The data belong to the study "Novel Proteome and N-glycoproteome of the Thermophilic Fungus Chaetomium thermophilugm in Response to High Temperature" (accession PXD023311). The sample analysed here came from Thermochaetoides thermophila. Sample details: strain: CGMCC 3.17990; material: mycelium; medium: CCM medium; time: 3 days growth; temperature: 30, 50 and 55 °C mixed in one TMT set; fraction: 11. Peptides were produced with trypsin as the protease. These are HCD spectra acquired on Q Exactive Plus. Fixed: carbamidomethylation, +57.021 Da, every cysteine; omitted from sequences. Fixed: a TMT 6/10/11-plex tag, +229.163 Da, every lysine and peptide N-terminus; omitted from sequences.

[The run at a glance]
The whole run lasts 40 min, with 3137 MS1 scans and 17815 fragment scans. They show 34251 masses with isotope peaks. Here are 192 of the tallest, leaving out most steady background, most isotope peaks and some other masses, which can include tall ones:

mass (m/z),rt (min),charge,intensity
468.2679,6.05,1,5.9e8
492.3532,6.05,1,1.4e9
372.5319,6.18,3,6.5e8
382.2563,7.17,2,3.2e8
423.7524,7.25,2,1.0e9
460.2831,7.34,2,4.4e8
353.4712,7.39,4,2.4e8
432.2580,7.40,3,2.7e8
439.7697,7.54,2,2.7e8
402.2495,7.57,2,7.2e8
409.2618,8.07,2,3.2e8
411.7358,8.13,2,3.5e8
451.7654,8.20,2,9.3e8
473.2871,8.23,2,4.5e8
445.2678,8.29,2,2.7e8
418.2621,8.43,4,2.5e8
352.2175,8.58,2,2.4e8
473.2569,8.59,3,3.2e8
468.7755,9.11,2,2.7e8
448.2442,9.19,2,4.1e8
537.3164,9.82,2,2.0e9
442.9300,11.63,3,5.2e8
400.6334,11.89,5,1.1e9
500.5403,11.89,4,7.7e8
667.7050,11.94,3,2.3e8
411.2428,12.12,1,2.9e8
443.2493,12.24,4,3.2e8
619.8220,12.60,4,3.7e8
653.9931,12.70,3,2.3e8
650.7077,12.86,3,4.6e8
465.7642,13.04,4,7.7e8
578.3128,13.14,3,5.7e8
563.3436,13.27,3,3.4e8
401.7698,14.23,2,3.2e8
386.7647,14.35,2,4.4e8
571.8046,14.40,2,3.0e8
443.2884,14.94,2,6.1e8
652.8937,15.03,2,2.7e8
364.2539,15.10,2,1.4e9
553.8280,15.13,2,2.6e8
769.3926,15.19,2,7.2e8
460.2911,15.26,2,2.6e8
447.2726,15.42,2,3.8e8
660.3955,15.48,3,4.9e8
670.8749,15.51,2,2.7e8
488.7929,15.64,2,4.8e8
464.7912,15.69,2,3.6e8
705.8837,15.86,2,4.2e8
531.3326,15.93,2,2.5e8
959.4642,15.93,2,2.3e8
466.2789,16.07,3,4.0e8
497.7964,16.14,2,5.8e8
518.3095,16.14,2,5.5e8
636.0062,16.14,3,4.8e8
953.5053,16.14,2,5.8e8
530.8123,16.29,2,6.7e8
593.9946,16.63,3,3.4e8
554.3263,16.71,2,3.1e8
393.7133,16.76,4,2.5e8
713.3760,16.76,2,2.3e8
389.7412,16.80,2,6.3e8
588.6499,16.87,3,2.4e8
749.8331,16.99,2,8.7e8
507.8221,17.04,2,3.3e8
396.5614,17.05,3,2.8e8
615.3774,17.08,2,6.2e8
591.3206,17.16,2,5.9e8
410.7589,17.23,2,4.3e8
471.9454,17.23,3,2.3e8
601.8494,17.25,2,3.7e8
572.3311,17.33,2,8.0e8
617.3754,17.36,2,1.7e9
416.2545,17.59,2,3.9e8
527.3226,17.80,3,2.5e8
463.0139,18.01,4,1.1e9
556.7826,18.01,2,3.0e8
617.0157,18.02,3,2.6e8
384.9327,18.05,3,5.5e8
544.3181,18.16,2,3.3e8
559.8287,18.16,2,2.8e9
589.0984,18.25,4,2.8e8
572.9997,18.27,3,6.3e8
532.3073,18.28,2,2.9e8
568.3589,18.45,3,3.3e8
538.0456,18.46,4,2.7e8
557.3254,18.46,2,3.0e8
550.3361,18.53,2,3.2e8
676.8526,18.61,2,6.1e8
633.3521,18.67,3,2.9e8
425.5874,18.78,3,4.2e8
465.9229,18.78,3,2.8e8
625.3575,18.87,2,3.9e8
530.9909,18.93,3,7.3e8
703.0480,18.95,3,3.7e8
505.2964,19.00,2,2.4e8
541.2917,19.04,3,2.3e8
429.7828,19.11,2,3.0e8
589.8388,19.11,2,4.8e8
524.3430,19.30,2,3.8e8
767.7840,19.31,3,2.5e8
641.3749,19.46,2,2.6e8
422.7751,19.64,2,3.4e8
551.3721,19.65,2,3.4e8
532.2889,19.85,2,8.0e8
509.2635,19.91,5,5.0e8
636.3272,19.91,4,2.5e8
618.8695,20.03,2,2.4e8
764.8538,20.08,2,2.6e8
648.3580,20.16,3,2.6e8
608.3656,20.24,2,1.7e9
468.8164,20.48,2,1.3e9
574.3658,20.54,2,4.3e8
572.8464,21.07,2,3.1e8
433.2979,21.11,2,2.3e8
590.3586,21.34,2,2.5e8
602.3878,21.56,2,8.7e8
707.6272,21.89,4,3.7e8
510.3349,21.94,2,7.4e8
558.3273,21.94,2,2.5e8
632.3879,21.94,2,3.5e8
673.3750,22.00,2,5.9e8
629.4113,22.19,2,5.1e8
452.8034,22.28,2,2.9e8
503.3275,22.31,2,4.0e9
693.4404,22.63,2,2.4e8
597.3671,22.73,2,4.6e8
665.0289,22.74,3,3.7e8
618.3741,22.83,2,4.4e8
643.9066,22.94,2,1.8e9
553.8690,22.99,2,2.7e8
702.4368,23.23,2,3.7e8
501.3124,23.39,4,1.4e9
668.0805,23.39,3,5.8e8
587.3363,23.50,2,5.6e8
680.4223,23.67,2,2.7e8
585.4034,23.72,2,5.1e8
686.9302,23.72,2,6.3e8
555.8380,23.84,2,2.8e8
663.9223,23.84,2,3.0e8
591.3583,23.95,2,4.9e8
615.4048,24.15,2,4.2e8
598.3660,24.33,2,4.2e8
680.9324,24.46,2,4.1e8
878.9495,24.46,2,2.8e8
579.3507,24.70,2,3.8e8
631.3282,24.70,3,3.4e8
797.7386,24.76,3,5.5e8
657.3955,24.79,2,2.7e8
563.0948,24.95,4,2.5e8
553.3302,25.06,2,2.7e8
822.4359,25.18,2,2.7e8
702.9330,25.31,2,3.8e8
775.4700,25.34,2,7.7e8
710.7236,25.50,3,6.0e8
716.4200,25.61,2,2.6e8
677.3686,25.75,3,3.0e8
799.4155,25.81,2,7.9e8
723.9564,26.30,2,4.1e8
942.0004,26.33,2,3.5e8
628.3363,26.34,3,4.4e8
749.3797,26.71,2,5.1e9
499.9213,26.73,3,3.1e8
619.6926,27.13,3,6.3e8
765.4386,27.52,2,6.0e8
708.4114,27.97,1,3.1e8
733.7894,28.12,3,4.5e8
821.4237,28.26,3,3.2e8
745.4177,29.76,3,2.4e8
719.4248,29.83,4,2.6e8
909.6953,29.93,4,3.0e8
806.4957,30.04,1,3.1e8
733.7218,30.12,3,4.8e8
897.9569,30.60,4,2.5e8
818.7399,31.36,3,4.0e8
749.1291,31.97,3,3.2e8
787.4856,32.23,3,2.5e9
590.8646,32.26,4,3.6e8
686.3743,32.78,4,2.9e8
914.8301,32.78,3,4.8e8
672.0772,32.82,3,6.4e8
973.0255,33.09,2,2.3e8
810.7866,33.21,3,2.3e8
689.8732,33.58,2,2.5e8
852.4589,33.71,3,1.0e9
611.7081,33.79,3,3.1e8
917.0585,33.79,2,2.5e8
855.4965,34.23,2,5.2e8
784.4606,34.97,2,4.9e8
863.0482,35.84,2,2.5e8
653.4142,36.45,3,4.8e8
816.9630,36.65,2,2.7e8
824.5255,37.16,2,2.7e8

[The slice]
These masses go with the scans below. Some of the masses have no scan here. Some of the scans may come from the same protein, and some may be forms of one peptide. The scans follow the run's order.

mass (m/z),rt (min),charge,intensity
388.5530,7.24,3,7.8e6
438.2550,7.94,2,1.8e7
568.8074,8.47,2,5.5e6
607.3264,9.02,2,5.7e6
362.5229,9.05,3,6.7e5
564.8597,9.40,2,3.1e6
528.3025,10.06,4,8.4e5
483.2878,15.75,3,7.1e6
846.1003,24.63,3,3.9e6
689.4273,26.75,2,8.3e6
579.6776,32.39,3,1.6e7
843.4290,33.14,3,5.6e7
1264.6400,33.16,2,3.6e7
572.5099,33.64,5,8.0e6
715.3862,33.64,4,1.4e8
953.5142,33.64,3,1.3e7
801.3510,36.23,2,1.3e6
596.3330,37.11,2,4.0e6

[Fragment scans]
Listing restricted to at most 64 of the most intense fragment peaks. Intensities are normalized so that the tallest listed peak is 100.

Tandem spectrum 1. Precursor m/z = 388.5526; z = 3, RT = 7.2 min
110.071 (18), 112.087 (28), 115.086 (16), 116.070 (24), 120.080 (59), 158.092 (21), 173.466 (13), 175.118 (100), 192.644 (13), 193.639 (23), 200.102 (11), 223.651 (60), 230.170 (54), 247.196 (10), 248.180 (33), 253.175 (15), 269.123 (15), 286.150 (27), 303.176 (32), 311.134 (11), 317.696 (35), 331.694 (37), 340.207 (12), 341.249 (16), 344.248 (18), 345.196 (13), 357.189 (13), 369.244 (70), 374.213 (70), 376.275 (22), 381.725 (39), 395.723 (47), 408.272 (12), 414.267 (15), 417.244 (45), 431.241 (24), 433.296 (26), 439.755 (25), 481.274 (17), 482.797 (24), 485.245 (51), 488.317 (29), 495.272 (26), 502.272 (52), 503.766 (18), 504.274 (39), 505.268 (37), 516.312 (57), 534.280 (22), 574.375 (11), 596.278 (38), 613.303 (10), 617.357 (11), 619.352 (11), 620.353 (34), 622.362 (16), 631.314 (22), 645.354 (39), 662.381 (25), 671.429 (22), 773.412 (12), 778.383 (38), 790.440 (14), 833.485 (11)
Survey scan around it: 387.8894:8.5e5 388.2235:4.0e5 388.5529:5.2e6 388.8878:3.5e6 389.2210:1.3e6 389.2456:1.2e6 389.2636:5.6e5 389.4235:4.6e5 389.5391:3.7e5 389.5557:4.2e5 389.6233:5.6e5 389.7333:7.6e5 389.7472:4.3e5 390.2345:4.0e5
Fragment ions: 175.12: y1 +R, 303.18: y2 +Q, 374.21: y3 +A, 502.27: y4 +Q, 631.31: y5 +E, 778.38: y6 +F, 193.64: b1 2+ +R, 662.38: b3 +FE, 331.69: b3 2+, 790.44: b4 +Q, 395.72: b4 2+, 431.24: b5 2+ +A, 495.27: b6 2+ +Q, 158.09: y1-NH3, 286.15: y2-NH3, 357.19: y3-NH3, 485.25: y4-NH3, 613.30: y5-H2O, 516.31: b2-NH3, 645.35: b3-NH3, 773.41: b4-NH3, 200.10: internal QA, 112.09: imm. R-NH3, 120.08: imm. F, 230.17: whole tag
Assignment: RFEQAQR (confident)

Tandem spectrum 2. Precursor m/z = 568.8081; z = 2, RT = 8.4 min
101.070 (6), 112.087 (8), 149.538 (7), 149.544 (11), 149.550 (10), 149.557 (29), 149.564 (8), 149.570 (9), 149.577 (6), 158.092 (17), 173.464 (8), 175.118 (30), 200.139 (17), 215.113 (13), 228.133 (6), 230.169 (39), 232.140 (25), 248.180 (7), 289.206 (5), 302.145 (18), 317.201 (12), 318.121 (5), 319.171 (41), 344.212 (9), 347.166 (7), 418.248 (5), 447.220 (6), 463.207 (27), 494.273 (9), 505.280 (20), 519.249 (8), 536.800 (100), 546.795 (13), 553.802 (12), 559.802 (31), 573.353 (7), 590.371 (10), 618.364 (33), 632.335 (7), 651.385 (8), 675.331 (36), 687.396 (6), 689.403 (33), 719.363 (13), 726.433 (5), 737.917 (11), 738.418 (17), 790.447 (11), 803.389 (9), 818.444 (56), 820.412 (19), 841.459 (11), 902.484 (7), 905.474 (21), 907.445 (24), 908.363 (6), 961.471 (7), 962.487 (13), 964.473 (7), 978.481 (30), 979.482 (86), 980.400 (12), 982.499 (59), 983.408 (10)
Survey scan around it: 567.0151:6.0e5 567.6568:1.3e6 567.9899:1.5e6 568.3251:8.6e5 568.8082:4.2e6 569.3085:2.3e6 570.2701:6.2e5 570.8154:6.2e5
Fragment ions: 175.12: y1 +R, 232.14: y2 +G, 319.17: y3 +S, 519.25: y5 +AE, 632.34: y6 +I, 719.36: y7 +S, 820.41: y8 +T, 317.20: b1 +S, 418.25: b2 +T, 505.28: b3 +S, 618.36: b4 +I, 689.40: b5 +A, 818.44: b6 +E, 905.47: b7 +S, 962.49: b8 +G, 158.09: y1-NH3, 215.11: y2-NH3, 302.15: y3-NH3, 803.39: y8-NH3, 289.21: a1, 590.37: a4, 790.45: a6, 559.80: precursor-H2O 2+, 112.09: imm. R-NH3, 230.17: whole tag
Assignment: STSIAESGR (confident)

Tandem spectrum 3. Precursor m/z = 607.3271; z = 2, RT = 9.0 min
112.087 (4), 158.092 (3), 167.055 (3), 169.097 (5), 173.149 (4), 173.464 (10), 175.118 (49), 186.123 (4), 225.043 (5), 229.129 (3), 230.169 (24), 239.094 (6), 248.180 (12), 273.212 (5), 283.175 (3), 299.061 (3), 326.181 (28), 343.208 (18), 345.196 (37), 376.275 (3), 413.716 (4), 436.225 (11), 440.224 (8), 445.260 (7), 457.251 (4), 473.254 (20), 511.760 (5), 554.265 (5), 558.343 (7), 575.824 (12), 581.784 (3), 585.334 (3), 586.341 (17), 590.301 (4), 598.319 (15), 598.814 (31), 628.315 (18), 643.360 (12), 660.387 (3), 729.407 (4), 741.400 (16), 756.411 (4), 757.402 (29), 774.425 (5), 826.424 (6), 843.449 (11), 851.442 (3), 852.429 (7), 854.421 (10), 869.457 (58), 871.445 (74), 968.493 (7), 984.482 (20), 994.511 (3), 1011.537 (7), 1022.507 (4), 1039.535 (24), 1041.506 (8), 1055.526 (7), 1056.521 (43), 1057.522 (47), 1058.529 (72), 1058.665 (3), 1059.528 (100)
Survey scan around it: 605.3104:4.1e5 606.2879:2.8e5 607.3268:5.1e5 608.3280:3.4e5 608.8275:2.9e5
Fragment ions: 175.12: y1 +R, 343.21: y3 +PA, 457.25: y4 +N, 229.13: y4 2+, 628.32: y6 +GN, 741.40: y7 +L, 869.46: y8 +Q, 345.20: b1 +D, 473.25: b2 +Q, 586.34: b3 +L, 643.36: b4 +G, 757.40: b5 +N, 871.45: b6 +N, 968.49: b7 +P, 1039.54: b8 +A, 158.09: y1-NH3, 326.18: y3-NH3, 440.22: y4-NH3, 554.27: y5-NH3, 852.43: y8-NH3, 854.42: b6-NH3, 1022.51: b8-NH3, 445.26: a2, 558.34: a3, 729.41: a5, 843.45: a6, 1011.54: a8, 598.32: precursor-H2O 2+, 598.81: precursor-NH3 2+, 169.10: internal PA, 112.09: imm. R-NH3, 230.17: whole tag
Assignment: DQLGNNPAR (confident)

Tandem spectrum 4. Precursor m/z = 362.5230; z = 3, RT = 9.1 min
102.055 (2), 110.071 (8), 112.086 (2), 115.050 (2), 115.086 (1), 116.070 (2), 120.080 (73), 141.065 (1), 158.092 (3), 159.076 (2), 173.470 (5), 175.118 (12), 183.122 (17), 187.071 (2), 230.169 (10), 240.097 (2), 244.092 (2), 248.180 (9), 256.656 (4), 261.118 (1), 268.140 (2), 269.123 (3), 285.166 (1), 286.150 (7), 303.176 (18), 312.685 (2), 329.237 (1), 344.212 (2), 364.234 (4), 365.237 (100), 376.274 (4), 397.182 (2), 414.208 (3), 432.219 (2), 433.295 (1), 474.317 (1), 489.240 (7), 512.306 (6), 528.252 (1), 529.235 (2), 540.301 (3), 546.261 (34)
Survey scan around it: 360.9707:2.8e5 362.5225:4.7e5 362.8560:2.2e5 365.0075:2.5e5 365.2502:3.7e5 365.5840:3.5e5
Fragment ions: 175.12: y1 +R, 303.18: y2 +Q, 432.22: y3 +E, 489.24: y4 +G, 546.26: y5 +G, 540.30: b2 +YF, 158.09: y1-NH3, 285.17: y2-H2O, 286.15: y2-NH3, 414.21: y3-H2O, 528.25: y5-H2O, 529.24: y5-NH3, 365.24: a1, 512.31: a2, 115.05: internal GG, 159.08: internal GE-CO, 187.07: internal GE, 244.09: internal GGE, 102.06: imm. E, 112.09: imm. R-NH3, 120.08: imm. F, 230.17: whole tag
Assignment: YFGGEQR (confident)

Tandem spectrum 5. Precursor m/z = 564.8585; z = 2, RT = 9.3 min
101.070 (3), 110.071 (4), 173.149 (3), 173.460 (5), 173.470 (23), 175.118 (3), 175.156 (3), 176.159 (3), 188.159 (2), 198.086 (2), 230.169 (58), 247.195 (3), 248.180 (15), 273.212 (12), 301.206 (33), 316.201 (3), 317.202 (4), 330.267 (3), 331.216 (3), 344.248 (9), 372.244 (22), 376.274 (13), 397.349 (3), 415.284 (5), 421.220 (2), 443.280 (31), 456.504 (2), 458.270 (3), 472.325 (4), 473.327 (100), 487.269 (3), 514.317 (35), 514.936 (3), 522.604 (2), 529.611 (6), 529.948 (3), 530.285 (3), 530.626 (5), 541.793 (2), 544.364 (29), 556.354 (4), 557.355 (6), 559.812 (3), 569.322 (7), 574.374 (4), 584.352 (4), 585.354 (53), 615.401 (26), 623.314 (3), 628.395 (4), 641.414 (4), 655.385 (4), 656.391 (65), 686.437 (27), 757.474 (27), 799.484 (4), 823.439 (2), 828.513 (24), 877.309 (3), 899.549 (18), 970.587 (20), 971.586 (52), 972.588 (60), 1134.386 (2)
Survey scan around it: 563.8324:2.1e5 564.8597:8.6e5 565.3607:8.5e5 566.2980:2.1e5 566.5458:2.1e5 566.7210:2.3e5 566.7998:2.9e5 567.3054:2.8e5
Fragment ions: 376.27: y1 +K, 473.33: y2 +P, 544.36: y3 +A, 615.40: y4 +A, 686.44: y5 +A, 757.47: y6 +A, 828.51: y7 +A, 301.21: b1 +A, 372.24: b2 +A, 443.28: b3 +A, 514.32: b4 +A, 585.35: b5 +A, 656.39: b6 +A, 273.21: a1, 344.25: a2, 415.28: a3, 557.36: a5, 628.40: a6, 230.17: whole tag
Assignment: AAAAAAPK (confident)

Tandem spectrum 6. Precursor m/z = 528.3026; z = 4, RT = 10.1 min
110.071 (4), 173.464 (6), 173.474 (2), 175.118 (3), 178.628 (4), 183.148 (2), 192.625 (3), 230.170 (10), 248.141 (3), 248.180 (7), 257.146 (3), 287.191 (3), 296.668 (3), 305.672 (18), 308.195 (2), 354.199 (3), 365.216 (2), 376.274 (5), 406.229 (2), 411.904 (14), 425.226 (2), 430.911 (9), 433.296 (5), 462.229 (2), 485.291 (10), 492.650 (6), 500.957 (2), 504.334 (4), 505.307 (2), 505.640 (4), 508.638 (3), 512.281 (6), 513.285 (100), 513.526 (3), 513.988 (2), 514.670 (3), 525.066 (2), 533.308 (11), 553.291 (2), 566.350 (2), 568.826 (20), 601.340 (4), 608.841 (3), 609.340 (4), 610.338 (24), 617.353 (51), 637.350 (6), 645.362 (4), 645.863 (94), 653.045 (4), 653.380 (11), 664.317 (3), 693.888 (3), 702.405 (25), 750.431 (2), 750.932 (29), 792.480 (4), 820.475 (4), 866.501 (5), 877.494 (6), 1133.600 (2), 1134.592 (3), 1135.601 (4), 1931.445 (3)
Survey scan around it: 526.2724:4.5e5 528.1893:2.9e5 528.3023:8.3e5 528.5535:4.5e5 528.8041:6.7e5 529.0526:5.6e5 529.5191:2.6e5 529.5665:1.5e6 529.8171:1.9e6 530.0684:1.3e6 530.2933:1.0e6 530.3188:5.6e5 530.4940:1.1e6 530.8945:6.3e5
Fragment ions: 376.27: y1 +K, 504.33: y2 +Q, 866.50: y5 +PQH, 568.83: y8 2+ +GGR, 617.35: y9 2+ +P, 411.90: y9 3+, 645.86: y10 2+ +G, 430.91: y10 3+, 702.41: y11 2+ +L, 750.93: y12 2+ +P, 500.96: y12 3+, 533.31: y13 3+ +P, 287.19: b1 +G, 513.29: b3 +PE, 610.34: b4 +P, 820.48: b6 +PL, 877.49: b7 +G, 608.84: y9-NH3 2+, 637.35: y10-NH3 2+, 693.89: y11-NH3 2+, 485.29: a3, 792.48: a6, 308.20: internal PPL, 365.22: internal PPLG, 110.07: imm. H, 230.17: whole tag, 609.34: y9-NH3 2+ 13C
Assignment: GPEPPLGPGGRPQHQK (confident)

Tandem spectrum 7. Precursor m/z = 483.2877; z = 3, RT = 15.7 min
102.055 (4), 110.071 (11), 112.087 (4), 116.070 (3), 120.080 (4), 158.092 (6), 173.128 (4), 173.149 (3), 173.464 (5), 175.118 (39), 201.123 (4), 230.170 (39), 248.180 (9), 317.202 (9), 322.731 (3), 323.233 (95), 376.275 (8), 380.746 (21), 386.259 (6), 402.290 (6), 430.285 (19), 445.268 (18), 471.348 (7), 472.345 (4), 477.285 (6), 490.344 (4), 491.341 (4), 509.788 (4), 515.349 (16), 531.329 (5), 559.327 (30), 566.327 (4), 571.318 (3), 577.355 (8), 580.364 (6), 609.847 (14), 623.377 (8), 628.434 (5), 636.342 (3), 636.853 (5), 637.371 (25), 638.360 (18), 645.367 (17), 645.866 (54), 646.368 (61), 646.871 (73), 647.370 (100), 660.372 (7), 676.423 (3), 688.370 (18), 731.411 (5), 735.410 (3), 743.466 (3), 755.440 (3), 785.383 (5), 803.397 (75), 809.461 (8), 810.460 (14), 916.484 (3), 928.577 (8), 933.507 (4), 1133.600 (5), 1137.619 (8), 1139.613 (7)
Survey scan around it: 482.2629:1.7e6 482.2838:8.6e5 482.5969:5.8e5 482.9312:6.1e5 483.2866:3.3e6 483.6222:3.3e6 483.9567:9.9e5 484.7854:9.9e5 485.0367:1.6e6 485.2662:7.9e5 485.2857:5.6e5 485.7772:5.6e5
Fragment ions: 175.12: y1 +R, 323.23: y3 2+ +LK, 380.75: y4 2+ +D, 445.27: y5 2+ +E, 509.79: y6 2+ +E, 566.33: y7 2+ +I, 317.20: b1 +S, 430.29: b2 +I, 559.33: b3 +E, 688.37: b4 +E, 803.40: b5 +D, 916.48: b6 +L, 637.37: b7 2+ +K, 158.09: y1-NH3, 515.35: y2-NH3, 628.43: y3-NH3, 743.47: y4-NH3, 785.38: b5-H2O, 402.29: a2, 531.33: a3, 660.37: a4, 477.29: precursor-H2O 3+, 471.35: internal LK, 102.06: imm. E, 112.09: imm. R-NH3, 230.17: whole tag
Assignment: SIEEDLKR (confident)

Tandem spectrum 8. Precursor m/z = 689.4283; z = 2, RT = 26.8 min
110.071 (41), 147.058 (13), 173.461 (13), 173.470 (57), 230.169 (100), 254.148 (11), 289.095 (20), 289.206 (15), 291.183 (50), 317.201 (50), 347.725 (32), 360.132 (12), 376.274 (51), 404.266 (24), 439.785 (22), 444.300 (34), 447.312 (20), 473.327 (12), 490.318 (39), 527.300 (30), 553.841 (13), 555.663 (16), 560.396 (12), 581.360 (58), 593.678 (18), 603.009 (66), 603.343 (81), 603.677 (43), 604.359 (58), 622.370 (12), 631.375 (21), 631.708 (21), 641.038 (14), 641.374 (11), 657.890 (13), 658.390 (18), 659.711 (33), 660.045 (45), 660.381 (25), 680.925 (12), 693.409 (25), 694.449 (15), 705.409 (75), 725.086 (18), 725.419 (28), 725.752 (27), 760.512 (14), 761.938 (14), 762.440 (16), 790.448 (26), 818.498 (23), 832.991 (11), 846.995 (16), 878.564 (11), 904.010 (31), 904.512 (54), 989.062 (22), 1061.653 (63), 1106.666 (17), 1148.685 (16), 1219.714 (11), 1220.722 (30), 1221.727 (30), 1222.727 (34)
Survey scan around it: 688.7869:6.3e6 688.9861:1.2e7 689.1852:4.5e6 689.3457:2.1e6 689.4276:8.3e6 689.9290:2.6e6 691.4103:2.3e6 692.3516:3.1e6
Fragment ions: 376.27: y1 +K, 447.31: y2 +A, 560.40: y3 +L, 760.51: y5 +SL, 1061.65: y8 +PGF, 317.20: b1 +S, 289.21: a1, 230.17: whole tag
Assignment: SPGFSLLAK (leaning)

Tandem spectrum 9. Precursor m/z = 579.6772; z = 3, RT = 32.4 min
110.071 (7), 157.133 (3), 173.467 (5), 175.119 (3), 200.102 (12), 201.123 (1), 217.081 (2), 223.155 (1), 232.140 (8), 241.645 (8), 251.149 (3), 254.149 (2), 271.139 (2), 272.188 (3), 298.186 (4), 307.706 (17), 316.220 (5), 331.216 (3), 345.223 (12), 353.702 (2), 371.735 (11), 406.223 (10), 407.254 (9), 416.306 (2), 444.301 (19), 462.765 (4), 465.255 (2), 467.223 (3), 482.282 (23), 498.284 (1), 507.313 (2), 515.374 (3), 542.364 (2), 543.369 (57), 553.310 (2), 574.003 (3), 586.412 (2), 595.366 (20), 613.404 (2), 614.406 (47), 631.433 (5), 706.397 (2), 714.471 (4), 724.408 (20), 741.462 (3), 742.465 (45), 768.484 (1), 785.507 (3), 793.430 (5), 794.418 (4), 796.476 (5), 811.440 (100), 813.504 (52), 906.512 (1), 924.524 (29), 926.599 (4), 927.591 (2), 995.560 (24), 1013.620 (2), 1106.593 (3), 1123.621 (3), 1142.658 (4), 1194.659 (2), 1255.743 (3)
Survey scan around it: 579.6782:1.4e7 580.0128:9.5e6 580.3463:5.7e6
Fragment ions: 175.12: y1 +R, 232.14: y2 +G, 345.22: y3 +L, 482.28: y4 +H, 241.65: y4 2+, 595.37: y5 +L, 298.19: y5 2+, 724.41: y6 +E, 811.44: y7 +S, 406.22: y7 2+, 924.52: y8 +I, 462.77: y8 2+, 995.56: y9 +A, 498.28: y9 2+, 1123.62: y10 +Q, 1194.66: y11 +A, 331.22: b1 +T, 444.30: b2 +L, 543.37: b3 +V, 614.41: b4 +A, 742.47: b5 +Q, 813.50: b6 +A, 1013.62: b8 +IS, 1142.66: b9 +E, 1255.74: b10 +L, 465.26: y4-NH3, 706.40: y6-H2O, 353.70: y6-H2O 2+, 793.43: y7-H2O, 794.42: y7-NH3, 906.51: y8-H2O, 1106.59: y10-NH3, 553.31: y10-H2O 2+, 796.48: b6-NH3, 416.31: a2, 515.37: a3, 586.41: a4, 714.47: a5, 785.51: a6, 574.00: precursor-NH3 3+, 200.10: internal AQ, 201.12: internal IS, 217.08: internal SE, 223.16: internal LH-CO, 251.15: internal LH, 271.14: internal AQA, 467.22: internal SELH, 110.07: imm. H
Assignment: TLVAQAISELHLGR (confident)

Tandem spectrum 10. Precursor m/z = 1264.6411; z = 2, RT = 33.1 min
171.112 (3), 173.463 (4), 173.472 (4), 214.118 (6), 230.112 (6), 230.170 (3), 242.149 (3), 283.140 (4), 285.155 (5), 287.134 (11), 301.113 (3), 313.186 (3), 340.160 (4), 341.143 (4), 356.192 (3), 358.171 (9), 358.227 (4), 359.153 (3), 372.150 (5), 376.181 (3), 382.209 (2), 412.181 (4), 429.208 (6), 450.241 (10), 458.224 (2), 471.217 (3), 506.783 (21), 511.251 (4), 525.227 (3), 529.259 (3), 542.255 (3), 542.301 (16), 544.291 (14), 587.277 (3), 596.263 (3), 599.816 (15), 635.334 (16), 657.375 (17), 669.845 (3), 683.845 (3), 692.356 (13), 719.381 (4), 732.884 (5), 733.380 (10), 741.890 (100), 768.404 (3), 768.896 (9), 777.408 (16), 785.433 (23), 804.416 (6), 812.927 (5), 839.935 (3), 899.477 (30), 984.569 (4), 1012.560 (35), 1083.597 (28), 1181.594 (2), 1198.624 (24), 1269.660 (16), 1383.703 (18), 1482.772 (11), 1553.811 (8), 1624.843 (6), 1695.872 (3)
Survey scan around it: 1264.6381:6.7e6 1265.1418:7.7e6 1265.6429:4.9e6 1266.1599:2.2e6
Fragment ions: 376.18: y5, 358.23: b1 +Q, 544.29: b3 +GE, 657.38: b4 +I, 785.43: b5 +Q, 899.48: b6 +N, 1012.56: b7 +L, 1083.60: b8 +A, 1198.62: b9 +D, 1269.66: b10 +A, 1383.70: b11 +N, 1482.77: b12 +V, 1553.81: b13 +A, 1624.84: b14 +A, 1695.87: b15 +A, 230.11: y3-H2O, 287.13: y4-H2O, 358.17: y5-H2O, 429.21: y6-H2O, 587.28: y8-H2O, 768.40: b5-NH3, 1181.59: b9-NH3, 984.57: a7, 171.11: internal VA, 214.12: internal NV, 242.15: internal IQ, 285.16: internal ANV, 301.11: internal DAN, 313.19: internal VAAA, 356.19: internal IQN, 359.15: internal ESAA, 372.15: internal ADAN, 230.17: whole tag
Assignment: QGEIQNLADANVAAAVESAAAGGTA (confident)

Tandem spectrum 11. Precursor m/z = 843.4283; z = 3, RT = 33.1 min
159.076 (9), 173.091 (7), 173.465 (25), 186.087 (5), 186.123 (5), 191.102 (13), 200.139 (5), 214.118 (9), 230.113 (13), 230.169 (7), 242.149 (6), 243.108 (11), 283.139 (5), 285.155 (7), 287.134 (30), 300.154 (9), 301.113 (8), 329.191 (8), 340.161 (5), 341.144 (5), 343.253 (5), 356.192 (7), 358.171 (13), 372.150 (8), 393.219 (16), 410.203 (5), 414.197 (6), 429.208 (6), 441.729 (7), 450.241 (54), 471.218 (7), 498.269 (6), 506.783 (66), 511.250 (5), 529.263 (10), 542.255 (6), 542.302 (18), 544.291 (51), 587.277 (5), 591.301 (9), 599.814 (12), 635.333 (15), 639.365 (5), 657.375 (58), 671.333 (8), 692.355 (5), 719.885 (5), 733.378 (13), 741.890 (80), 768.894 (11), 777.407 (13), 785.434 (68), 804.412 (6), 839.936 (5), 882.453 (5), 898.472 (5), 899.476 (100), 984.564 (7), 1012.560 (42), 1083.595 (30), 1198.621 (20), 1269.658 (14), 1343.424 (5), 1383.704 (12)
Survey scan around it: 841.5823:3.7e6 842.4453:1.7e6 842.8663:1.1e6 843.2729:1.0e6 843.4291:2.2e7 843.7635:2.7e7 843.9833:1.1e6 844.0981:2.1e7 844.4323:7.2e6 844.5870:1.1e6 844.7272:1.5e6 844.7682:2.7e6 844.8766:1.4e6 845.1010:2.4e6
Same neutral mass as scan 10, in a different charge state and at about the same time. Shared peaks include scan 10's b4, b5, b6, b7, b8, b9, b10 and b11.
Fragment ions: 191.10: y2 +TA, 544.29: b3 +QGE, 657.38: b4 +I, 785.43: b5 +Q, 899.48: b6 +N, 1012.56: b7 +L, 1083.60: b8 +A, 1198.62: b9 +D, 1269.66: b10 +A, 1383.70: b11 +N, 173.09: y2-H2O, 230.11: y3-H2O, 287.13: y4-H2O, 358.17: y5-H2O, 429.21: y6-H2O, 587.28: y8-H2O, 639.37: b4-H2O, 882.45: b6-NH3, 984.56: a7, 159.08: internal SA, 186.09: internal AN, 186.12: internal NV-CO, 214.12: internal NV, 242.15: internal IQ, 243.11: internal QN, 285.16: internal ANV, 300.15: internal GEI, 301.11: internal DAN, 356.19: internal IQN, 372.15: internal ADAN, 414.20: internal NLAD, 230.17: whole tag
Assignment: QGEIQNLADANVAAAVESAAAGGTA (fairly confident)

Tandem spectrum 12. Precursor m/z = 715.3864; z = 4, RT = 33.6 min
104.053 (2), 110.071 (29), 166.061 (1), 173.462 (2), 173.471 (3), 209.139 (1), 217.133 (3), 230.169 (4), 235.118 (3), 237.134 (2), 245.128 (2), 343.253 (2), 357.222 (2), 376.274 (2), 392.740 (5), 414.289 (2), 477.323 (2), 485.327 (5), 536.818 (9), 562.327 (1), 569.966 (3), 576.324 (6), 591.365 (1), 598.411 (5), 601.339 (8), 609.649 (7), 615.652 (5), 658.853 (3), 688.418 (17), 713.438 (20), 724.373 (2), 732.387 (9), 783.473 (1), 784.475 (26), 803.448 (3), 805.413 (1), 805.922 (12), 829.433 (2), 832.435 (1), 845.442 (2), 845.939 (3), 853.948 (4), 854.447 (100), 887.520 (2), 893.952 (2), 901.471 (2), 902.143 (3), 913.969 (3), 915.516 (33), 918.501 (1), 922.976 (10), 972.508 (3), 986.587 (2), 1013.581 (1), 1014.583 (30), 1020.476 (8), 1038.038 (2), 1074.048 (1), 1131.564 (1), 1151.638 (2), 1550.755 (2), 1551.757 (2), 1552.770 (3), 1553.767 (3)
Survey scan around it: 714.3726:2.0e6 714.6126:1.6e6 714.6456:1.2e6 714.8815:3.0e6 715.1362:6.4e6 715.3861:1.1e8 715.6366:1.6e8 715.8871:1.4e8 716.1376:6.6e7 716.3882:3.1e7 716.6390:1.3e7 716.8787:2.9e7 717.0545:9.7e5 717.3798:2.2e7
Fragment ions: 376.27: y1 +K, 477.32: y2 +T, 591.37: y3 +N, 688.42: y4 +P, 803.45: y5 +D, 536.82: y7 2+ +LR, 601.34: y8 2+ +E, 658.85: y9 2+ +D, 732.39: y10 2+ +F, 805.92: y11 2+ +F, 854.45: y12 2+ +P, 569.97: y12 3+, 922.98: y13 2+ +H, 615.65: y13 3+, 972.51: y14 2+ +V, 1038.04: y15 2+ +M, 343.25: b1 +L, 414.29: b2 +A, 485.33: b3 +A, 598.41: b4 +I, 713.44: b5 +D, 784.48: b6 +A, 915.52: b7 +M, 1014.58: b8 +V, 1151.64: b9 +H, 576.32: b9 2+, 829.43: b13 2+, 893.95: b14 2+ +E, 724.37: b17 3+ +LRD, 845.44: y12-H2O 2+, 845.94: y12-NH3 2+, 913.97: y13-H2O 2+, 887.52: a7, 986.59: a8, 209.14: internal VH-CO, 217.13: internal PF-CO, 235.12: internal HP, 237.13: internal VH, 245.13: internal PF, 104.05: imm. M, 110.07: imm. H, 230.17: whole tag
Assignment: LAAIDAMVHPFFDELRDPNTK (confident)

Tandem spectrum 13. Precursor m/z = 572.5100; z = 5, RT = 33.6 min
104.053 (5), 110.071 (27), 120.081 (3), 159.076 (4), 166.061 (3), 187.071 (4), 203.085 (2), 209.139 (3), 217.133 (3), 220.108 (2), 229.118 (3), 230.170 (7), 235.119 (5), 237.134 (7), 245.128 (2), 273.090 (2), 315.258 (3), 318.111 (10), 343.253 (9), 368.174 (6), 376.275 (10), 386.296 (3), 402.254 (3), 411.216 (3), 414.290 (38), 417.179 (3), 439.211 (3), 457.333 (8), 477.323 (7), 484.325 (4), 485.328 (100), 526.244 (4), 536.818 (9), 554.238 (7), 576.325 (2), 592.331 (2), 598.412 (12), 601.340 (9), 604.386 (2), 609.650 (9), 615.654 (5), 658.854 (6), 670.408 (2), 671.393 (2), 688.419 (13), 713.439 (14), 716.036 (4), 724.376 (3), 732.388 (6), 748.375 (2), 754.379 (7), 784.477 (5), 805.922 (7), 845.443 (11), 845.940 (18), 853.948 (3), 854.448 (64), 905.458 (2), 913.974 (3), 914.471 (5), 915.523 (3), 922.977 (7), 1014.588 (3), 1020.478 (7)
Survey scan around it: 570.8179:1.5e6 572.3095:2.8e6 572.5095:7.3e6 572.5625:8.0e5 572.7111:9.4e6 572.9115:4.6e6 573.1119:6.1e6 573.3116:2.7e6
Same neutral mass as scan 12, at another charge and at about the same time. The peaks in common include that scan's y7 2+, y8 2+, y9 2+, y10 2+, y11 2+, y12 2+, y13 2+ and y13 3+.
Fragment ions: 376.28: y1 +K, 477.32: y2 +T, 688.42: y4 +PN, 536.82: y7 2+ +LRD, 601.34: y8 2+ +E, 658.85: y9 2+ +D, 732.39: y10 2+ +F, 805.92: y11 2+ +F, 854.45: y12 2+ +P, 922.98: y13 2+ +H, 615.65: y13 3+, 716.04: y16 3+ +AMV, 754.38: y17 3+ +D, 343.25: b1 +L, 414.29: b2 +A, 485.33: b3 +A, 598.41: b4 +I, 713.44: b5 +D, 784.48: b6 +A, 915.52: b7 +M, 1014.59: b8 +V, 576.33: b9 2+ +H, 724.38: b17 3+, 670.41: y4-H2O, 671.39: y4-NH3, 592.33: y8-H2O 2+, 845.44: y12-H2O 2+, 845.94: y12-NH3 2+, 913.97: y13-H2O 2+, 914.47: y13-NH3 2+, 315.26: a1, 386.30: a2, 457.33: a3, 159.08: internal DA-CO, 187.07: internal DA, 203.09: internal AM, 209.14: internal VH-CO, 217.13: internal PF-CO, 229.12: internal ID, 235.12: internal HP, 237.13: internal VH, 245.13: internal PF, 318.11: internal DAM, 368.17: internal MVH, 417.18: internal DAMV, 439.21: internal AMVH, 104.05: imm. M, 110.07: imm. H, 120.08: imm. F, 230.17: whole tag
Assignment: LAAIDAMVHPFFDELRDPNTK (confident)

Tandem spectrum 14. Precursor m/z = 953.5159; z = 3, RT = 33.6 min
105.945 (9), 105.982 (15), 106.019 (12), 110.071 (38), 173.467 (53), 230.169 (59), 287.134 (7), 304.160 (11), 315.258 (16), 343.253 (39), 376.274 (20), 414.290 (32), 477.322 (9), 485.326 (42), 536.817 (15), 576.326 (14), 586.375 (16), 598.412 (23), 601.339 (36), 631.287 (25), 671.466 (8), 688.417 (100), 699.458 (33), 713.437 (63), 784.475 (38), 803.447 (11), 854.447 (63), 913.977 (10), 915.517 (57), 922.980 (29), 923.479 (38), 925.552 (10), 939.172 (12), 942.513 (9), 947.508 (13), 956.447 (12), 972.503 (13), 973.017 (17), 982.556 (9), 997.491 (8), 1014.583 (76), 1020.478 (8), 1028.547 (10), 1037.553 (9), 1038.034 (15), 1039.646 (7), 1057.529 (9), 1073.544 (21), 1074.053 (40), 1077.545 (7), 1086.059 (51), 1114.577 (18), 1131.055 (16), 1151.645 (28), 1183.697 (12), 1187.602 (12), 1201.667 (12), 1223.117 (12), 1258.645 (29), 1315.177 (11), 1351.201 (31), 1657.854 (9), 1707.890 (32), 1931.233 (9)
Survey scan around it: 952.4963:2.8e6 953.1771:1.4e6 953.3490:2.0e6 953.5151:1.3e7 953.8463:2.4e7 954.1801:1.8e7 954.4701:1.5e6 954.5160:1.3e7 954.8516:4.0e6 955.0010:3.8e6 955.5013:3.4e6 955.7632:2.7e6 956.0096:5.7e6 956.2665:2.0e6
The same neutral mass as scan 12, in a different charge state and at about the same time. Shared peaks include that scan's y4, y5, y7 2+, y8 2+, y12 2+, y13 2+, y14 2+ and y15 2+.
Fragment ions: 376.27: y1 +K, 477.32: y2 +T, 688.42: y4 +PN, 803.45: y5 +D, 536.82: y7 2+ +LR, 1201.67: y8 +E, 601.34: y8 2+, 1707.89: y12, 854.45: y12 2+, 922.98: y13 2+ +H, 972.50: y14 2+ +V, 1038.03: y15 2+ +M, 1073.54: y16 2+ +A, 1131.06: y17 2+ +D, 1187.60: y18 2+ +I, 1223.12: y19 2+ +A, 1258.65: y20 2+ +A, 343.25: b1 +L, 414.29: b2 +A, 485.33: b3 +A, 598.41: b4 +I, 713.44: b5 +D, 784.48: b6 +A, 915.52: b7 +M, 1014.58: b8 +V, 1151.65: b9 +H, 576.33: b9 2+, 1657.85: b13, 1028.55: b16 2+ +ELR, 1086.06: b17 2+ +D, 942.51: y6-NH3, 913.98: y13-H2O 2+, 1077.55: b17-NH3 2+, 315.26: a1, 947.51: precursor-H2O 3+, 110.07: imm. H, 230.17: whole tag, 923.48: y13 2+ 13C, 1074.05: y16 2+ 13C
Assignment: LAAIDAMVHPFFDELRDPNTK (confident)

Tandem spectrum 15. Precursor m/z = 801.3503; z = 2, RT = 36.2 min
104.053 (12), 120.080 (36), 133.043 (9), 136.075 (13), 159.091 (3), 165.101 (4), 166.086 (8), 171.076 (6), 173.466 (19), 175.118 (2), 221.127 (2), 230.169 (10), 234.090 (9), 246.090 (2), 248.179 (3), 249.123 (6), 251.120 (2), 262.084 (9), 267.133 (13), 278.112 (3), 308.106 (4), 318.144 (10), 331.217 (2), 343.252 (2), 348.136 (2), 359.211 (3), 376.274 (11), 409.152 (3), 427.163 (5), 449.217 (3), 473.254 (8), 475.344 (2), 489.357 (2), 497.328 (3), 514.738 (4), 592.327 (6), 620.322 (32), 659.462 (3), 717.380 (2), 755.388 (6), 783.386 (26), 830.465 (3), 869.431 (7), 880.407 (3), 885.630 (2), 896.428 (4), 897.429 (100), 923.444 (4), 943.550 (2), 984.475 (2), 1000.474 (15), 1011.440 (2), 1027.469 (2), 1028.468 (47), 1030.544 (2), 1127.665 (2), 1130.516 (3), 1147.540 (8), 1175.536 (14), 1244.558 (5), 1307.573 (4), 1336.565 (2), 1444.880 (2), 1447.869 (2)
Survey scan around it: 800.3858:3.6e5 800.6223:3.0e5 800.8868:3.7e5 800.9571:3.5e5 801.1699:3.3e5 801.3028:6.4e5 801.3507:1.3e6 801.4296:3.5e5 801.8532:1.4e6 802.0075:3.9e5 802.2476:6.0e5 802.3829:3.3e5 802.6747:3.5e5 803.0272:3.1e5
Fragment ions: 166.09: y1 +F, 267.13: y2 +T, 427.16: y3 +C, 359.21: b1 +E, 473.25: b2 +N, 620.32: b3 +F, 783.39: b4 +Y, 897.43: b5 +N, 1028.47: b6 +M, 1175.54: b7 +F, 249.12: y2-H2O, 409.15: y3-H2O, 880.41: b5-NH3, 1011.44: b6-NH3, 331.22: a1, 592.33: a3, 755.39: a4, 869.43: a5, 1000.47: a6, 1147.54: a7, 234.09: internal CT-CO, 246.09: internal NM, 262.08: internal CT, 278.11: internal YN, 308.11: internal FC, 104.05: imm. M, 120.08: imm. F, 133.04: imm. C(cam), 136.08: imm. Y, 230.17: whole tag
Assignment: ENFYNMFCTF (confident)

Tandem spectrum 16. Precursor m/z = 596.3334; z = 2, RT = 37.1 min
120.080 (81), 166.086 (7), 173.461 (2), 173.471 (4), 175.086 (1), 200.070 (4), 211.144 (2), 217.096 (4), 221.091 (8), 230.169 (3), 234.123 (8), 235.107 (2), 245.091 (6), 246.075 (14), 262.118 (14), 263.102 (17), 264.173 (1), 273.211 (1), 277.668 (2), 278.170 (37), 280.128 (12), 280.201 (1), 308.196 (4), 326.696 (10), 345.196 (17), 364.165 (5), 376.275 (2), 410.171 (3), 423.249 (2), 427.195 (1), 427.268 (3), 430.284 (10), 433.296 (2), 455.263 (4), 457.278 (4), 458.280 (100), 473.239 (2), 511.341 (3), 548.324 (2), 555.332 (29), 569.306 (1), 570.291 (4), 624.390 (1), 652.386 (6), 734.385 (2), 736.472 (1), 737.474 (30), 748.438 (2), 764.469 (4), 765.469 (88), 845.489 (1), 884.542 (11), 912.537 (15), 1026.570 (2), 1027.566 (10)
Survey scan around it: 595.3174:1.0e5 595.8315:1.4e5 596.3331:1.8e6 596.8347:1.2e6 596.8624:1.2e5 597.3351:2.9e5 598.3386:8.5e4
Fragment ions: 166.09: y1 +F, 280.13: y2 +N, 427.20: y3 +F, 734.39: y6 +PPL, 345.20: b1 +D, 458.28: b2 +L, 555.33: b3 +P, 652.39: b4 +P, 765.47: b5 +L, 912.54: b6 +F, 1026.57: b7 +N, 262.12: y2-H2O, 263.10: y2-NH3, 410.17: y3-NH3, 430.28: a2, 624.39: a4, 737.47: a5, 884.54: a6, 211.14: internal LP, 308.20: internal LPP, 455.26: internal PPLF, 569.31: internal PPLFN, 120.08: imm. F, 230.17: whole tag
Assignment: DLPPLFNF (confident)

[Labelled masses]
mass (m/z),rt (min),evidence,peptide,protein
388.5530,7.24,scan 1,RFEQAQR,Uncharacterized protein (G0SEN3)
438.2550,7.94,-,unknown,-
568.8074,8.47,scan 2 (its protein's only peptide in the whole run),STSIAESGR,Copper homeostasis protein cutC homolog (G0SG37) (rests on one peptide)
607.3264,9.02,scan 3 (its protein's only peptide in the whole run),DQLGNNPAR,non-specific serine/threonine protein kinase (G0SHT9) (rests on one peptide)
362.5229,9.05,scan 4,YFGGEQR,"Cytochrome b-c1 complex subunit 2, mitochondrial (G0RYM7)"
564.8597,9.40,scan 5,AAAAAAPK,"Cytochrome b-c1 complex subunit 2, mitochondrial (G0RYM7)"
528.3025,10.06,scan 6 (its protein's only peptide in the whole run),GPEPPLGPGGRPQHQK,Mitochondrial import inner membrane translocase subunit TIM50 (G0SEE3) (rests on one peptide)
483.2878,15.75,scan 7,SIEEDLKR,Uncharacterized protein (G0SEN3)
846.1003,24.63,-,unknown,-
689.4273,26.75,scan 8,SPGFSLLAK (uncertain),"Cytochrome b-c1 complex subunit 2, mitochondrial (G0RYM7), if the peptide is right"
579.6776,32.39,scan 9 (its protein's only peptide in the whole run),TLVAQAISELHLGR,Coatomer subunit epsilon (G0SDN9) (rests on one peptide)
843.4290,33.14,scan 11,QGEIQNLADANVAAAVESAAAGGTA,"Cytochrome b-c1 complex subunit 2, mitochondrial (G0RYM7)"
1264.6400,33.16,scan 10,QGEIQNLADANVAAAVESAAAGGTA,"Cytochrome b-c1 complex subunit 2, mitochondrial (G0RYM7)"
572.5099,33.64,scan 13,LAAIDAMVHPFFDELRDPNTK,Glycogen synthase kinase 3-like protein (G0SE04)
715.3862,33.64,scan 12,LAAIDAMVHPFFDELRDPNTK,Glycogen synthase kinase 3-like protein (G0SE04)
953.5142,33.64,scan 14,LAAIDAMVHPFFDELRDPNTK,Glycogen synthase kinase 3-like protein (G0SE04)
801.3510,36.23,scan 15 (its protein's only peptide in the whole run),ENFYNMFCTF,Hedgehog receptor-like protein (G0SAS3) (rests on one peptide)
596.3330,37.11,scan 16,DLPPLFNF,Glycogen synthase kinase 3-like protein (G0SE04)

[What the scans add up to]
- Scans 1 and 7: 2 peptides of Uncharacterized protein (CTHT_0064360, G0SEN3, Chaetomium thermophilum). These scans cover residues 183-189 and 201-208 of its 416 residues.
- Scans 4, 5, 10 and 11: 3 peptides of Cytochrome b-c1 complex subunit 2, mitochondrial (CTHT_0007240, G0RYM7, Chaetomium thermophilum). These scans cover residues 30-37, 256-262 and 529-553 of its 553 residues. Scan 8 may belong here too.
- Scans 12, 13, 14 and 16: 2 peptides of Glycogen synthase kinase 3-like protein (CTHT_0061960, G0SE04, Chaetomium thermophilum). These scans cover residues 307-327 and 340-347 of its 394 residues.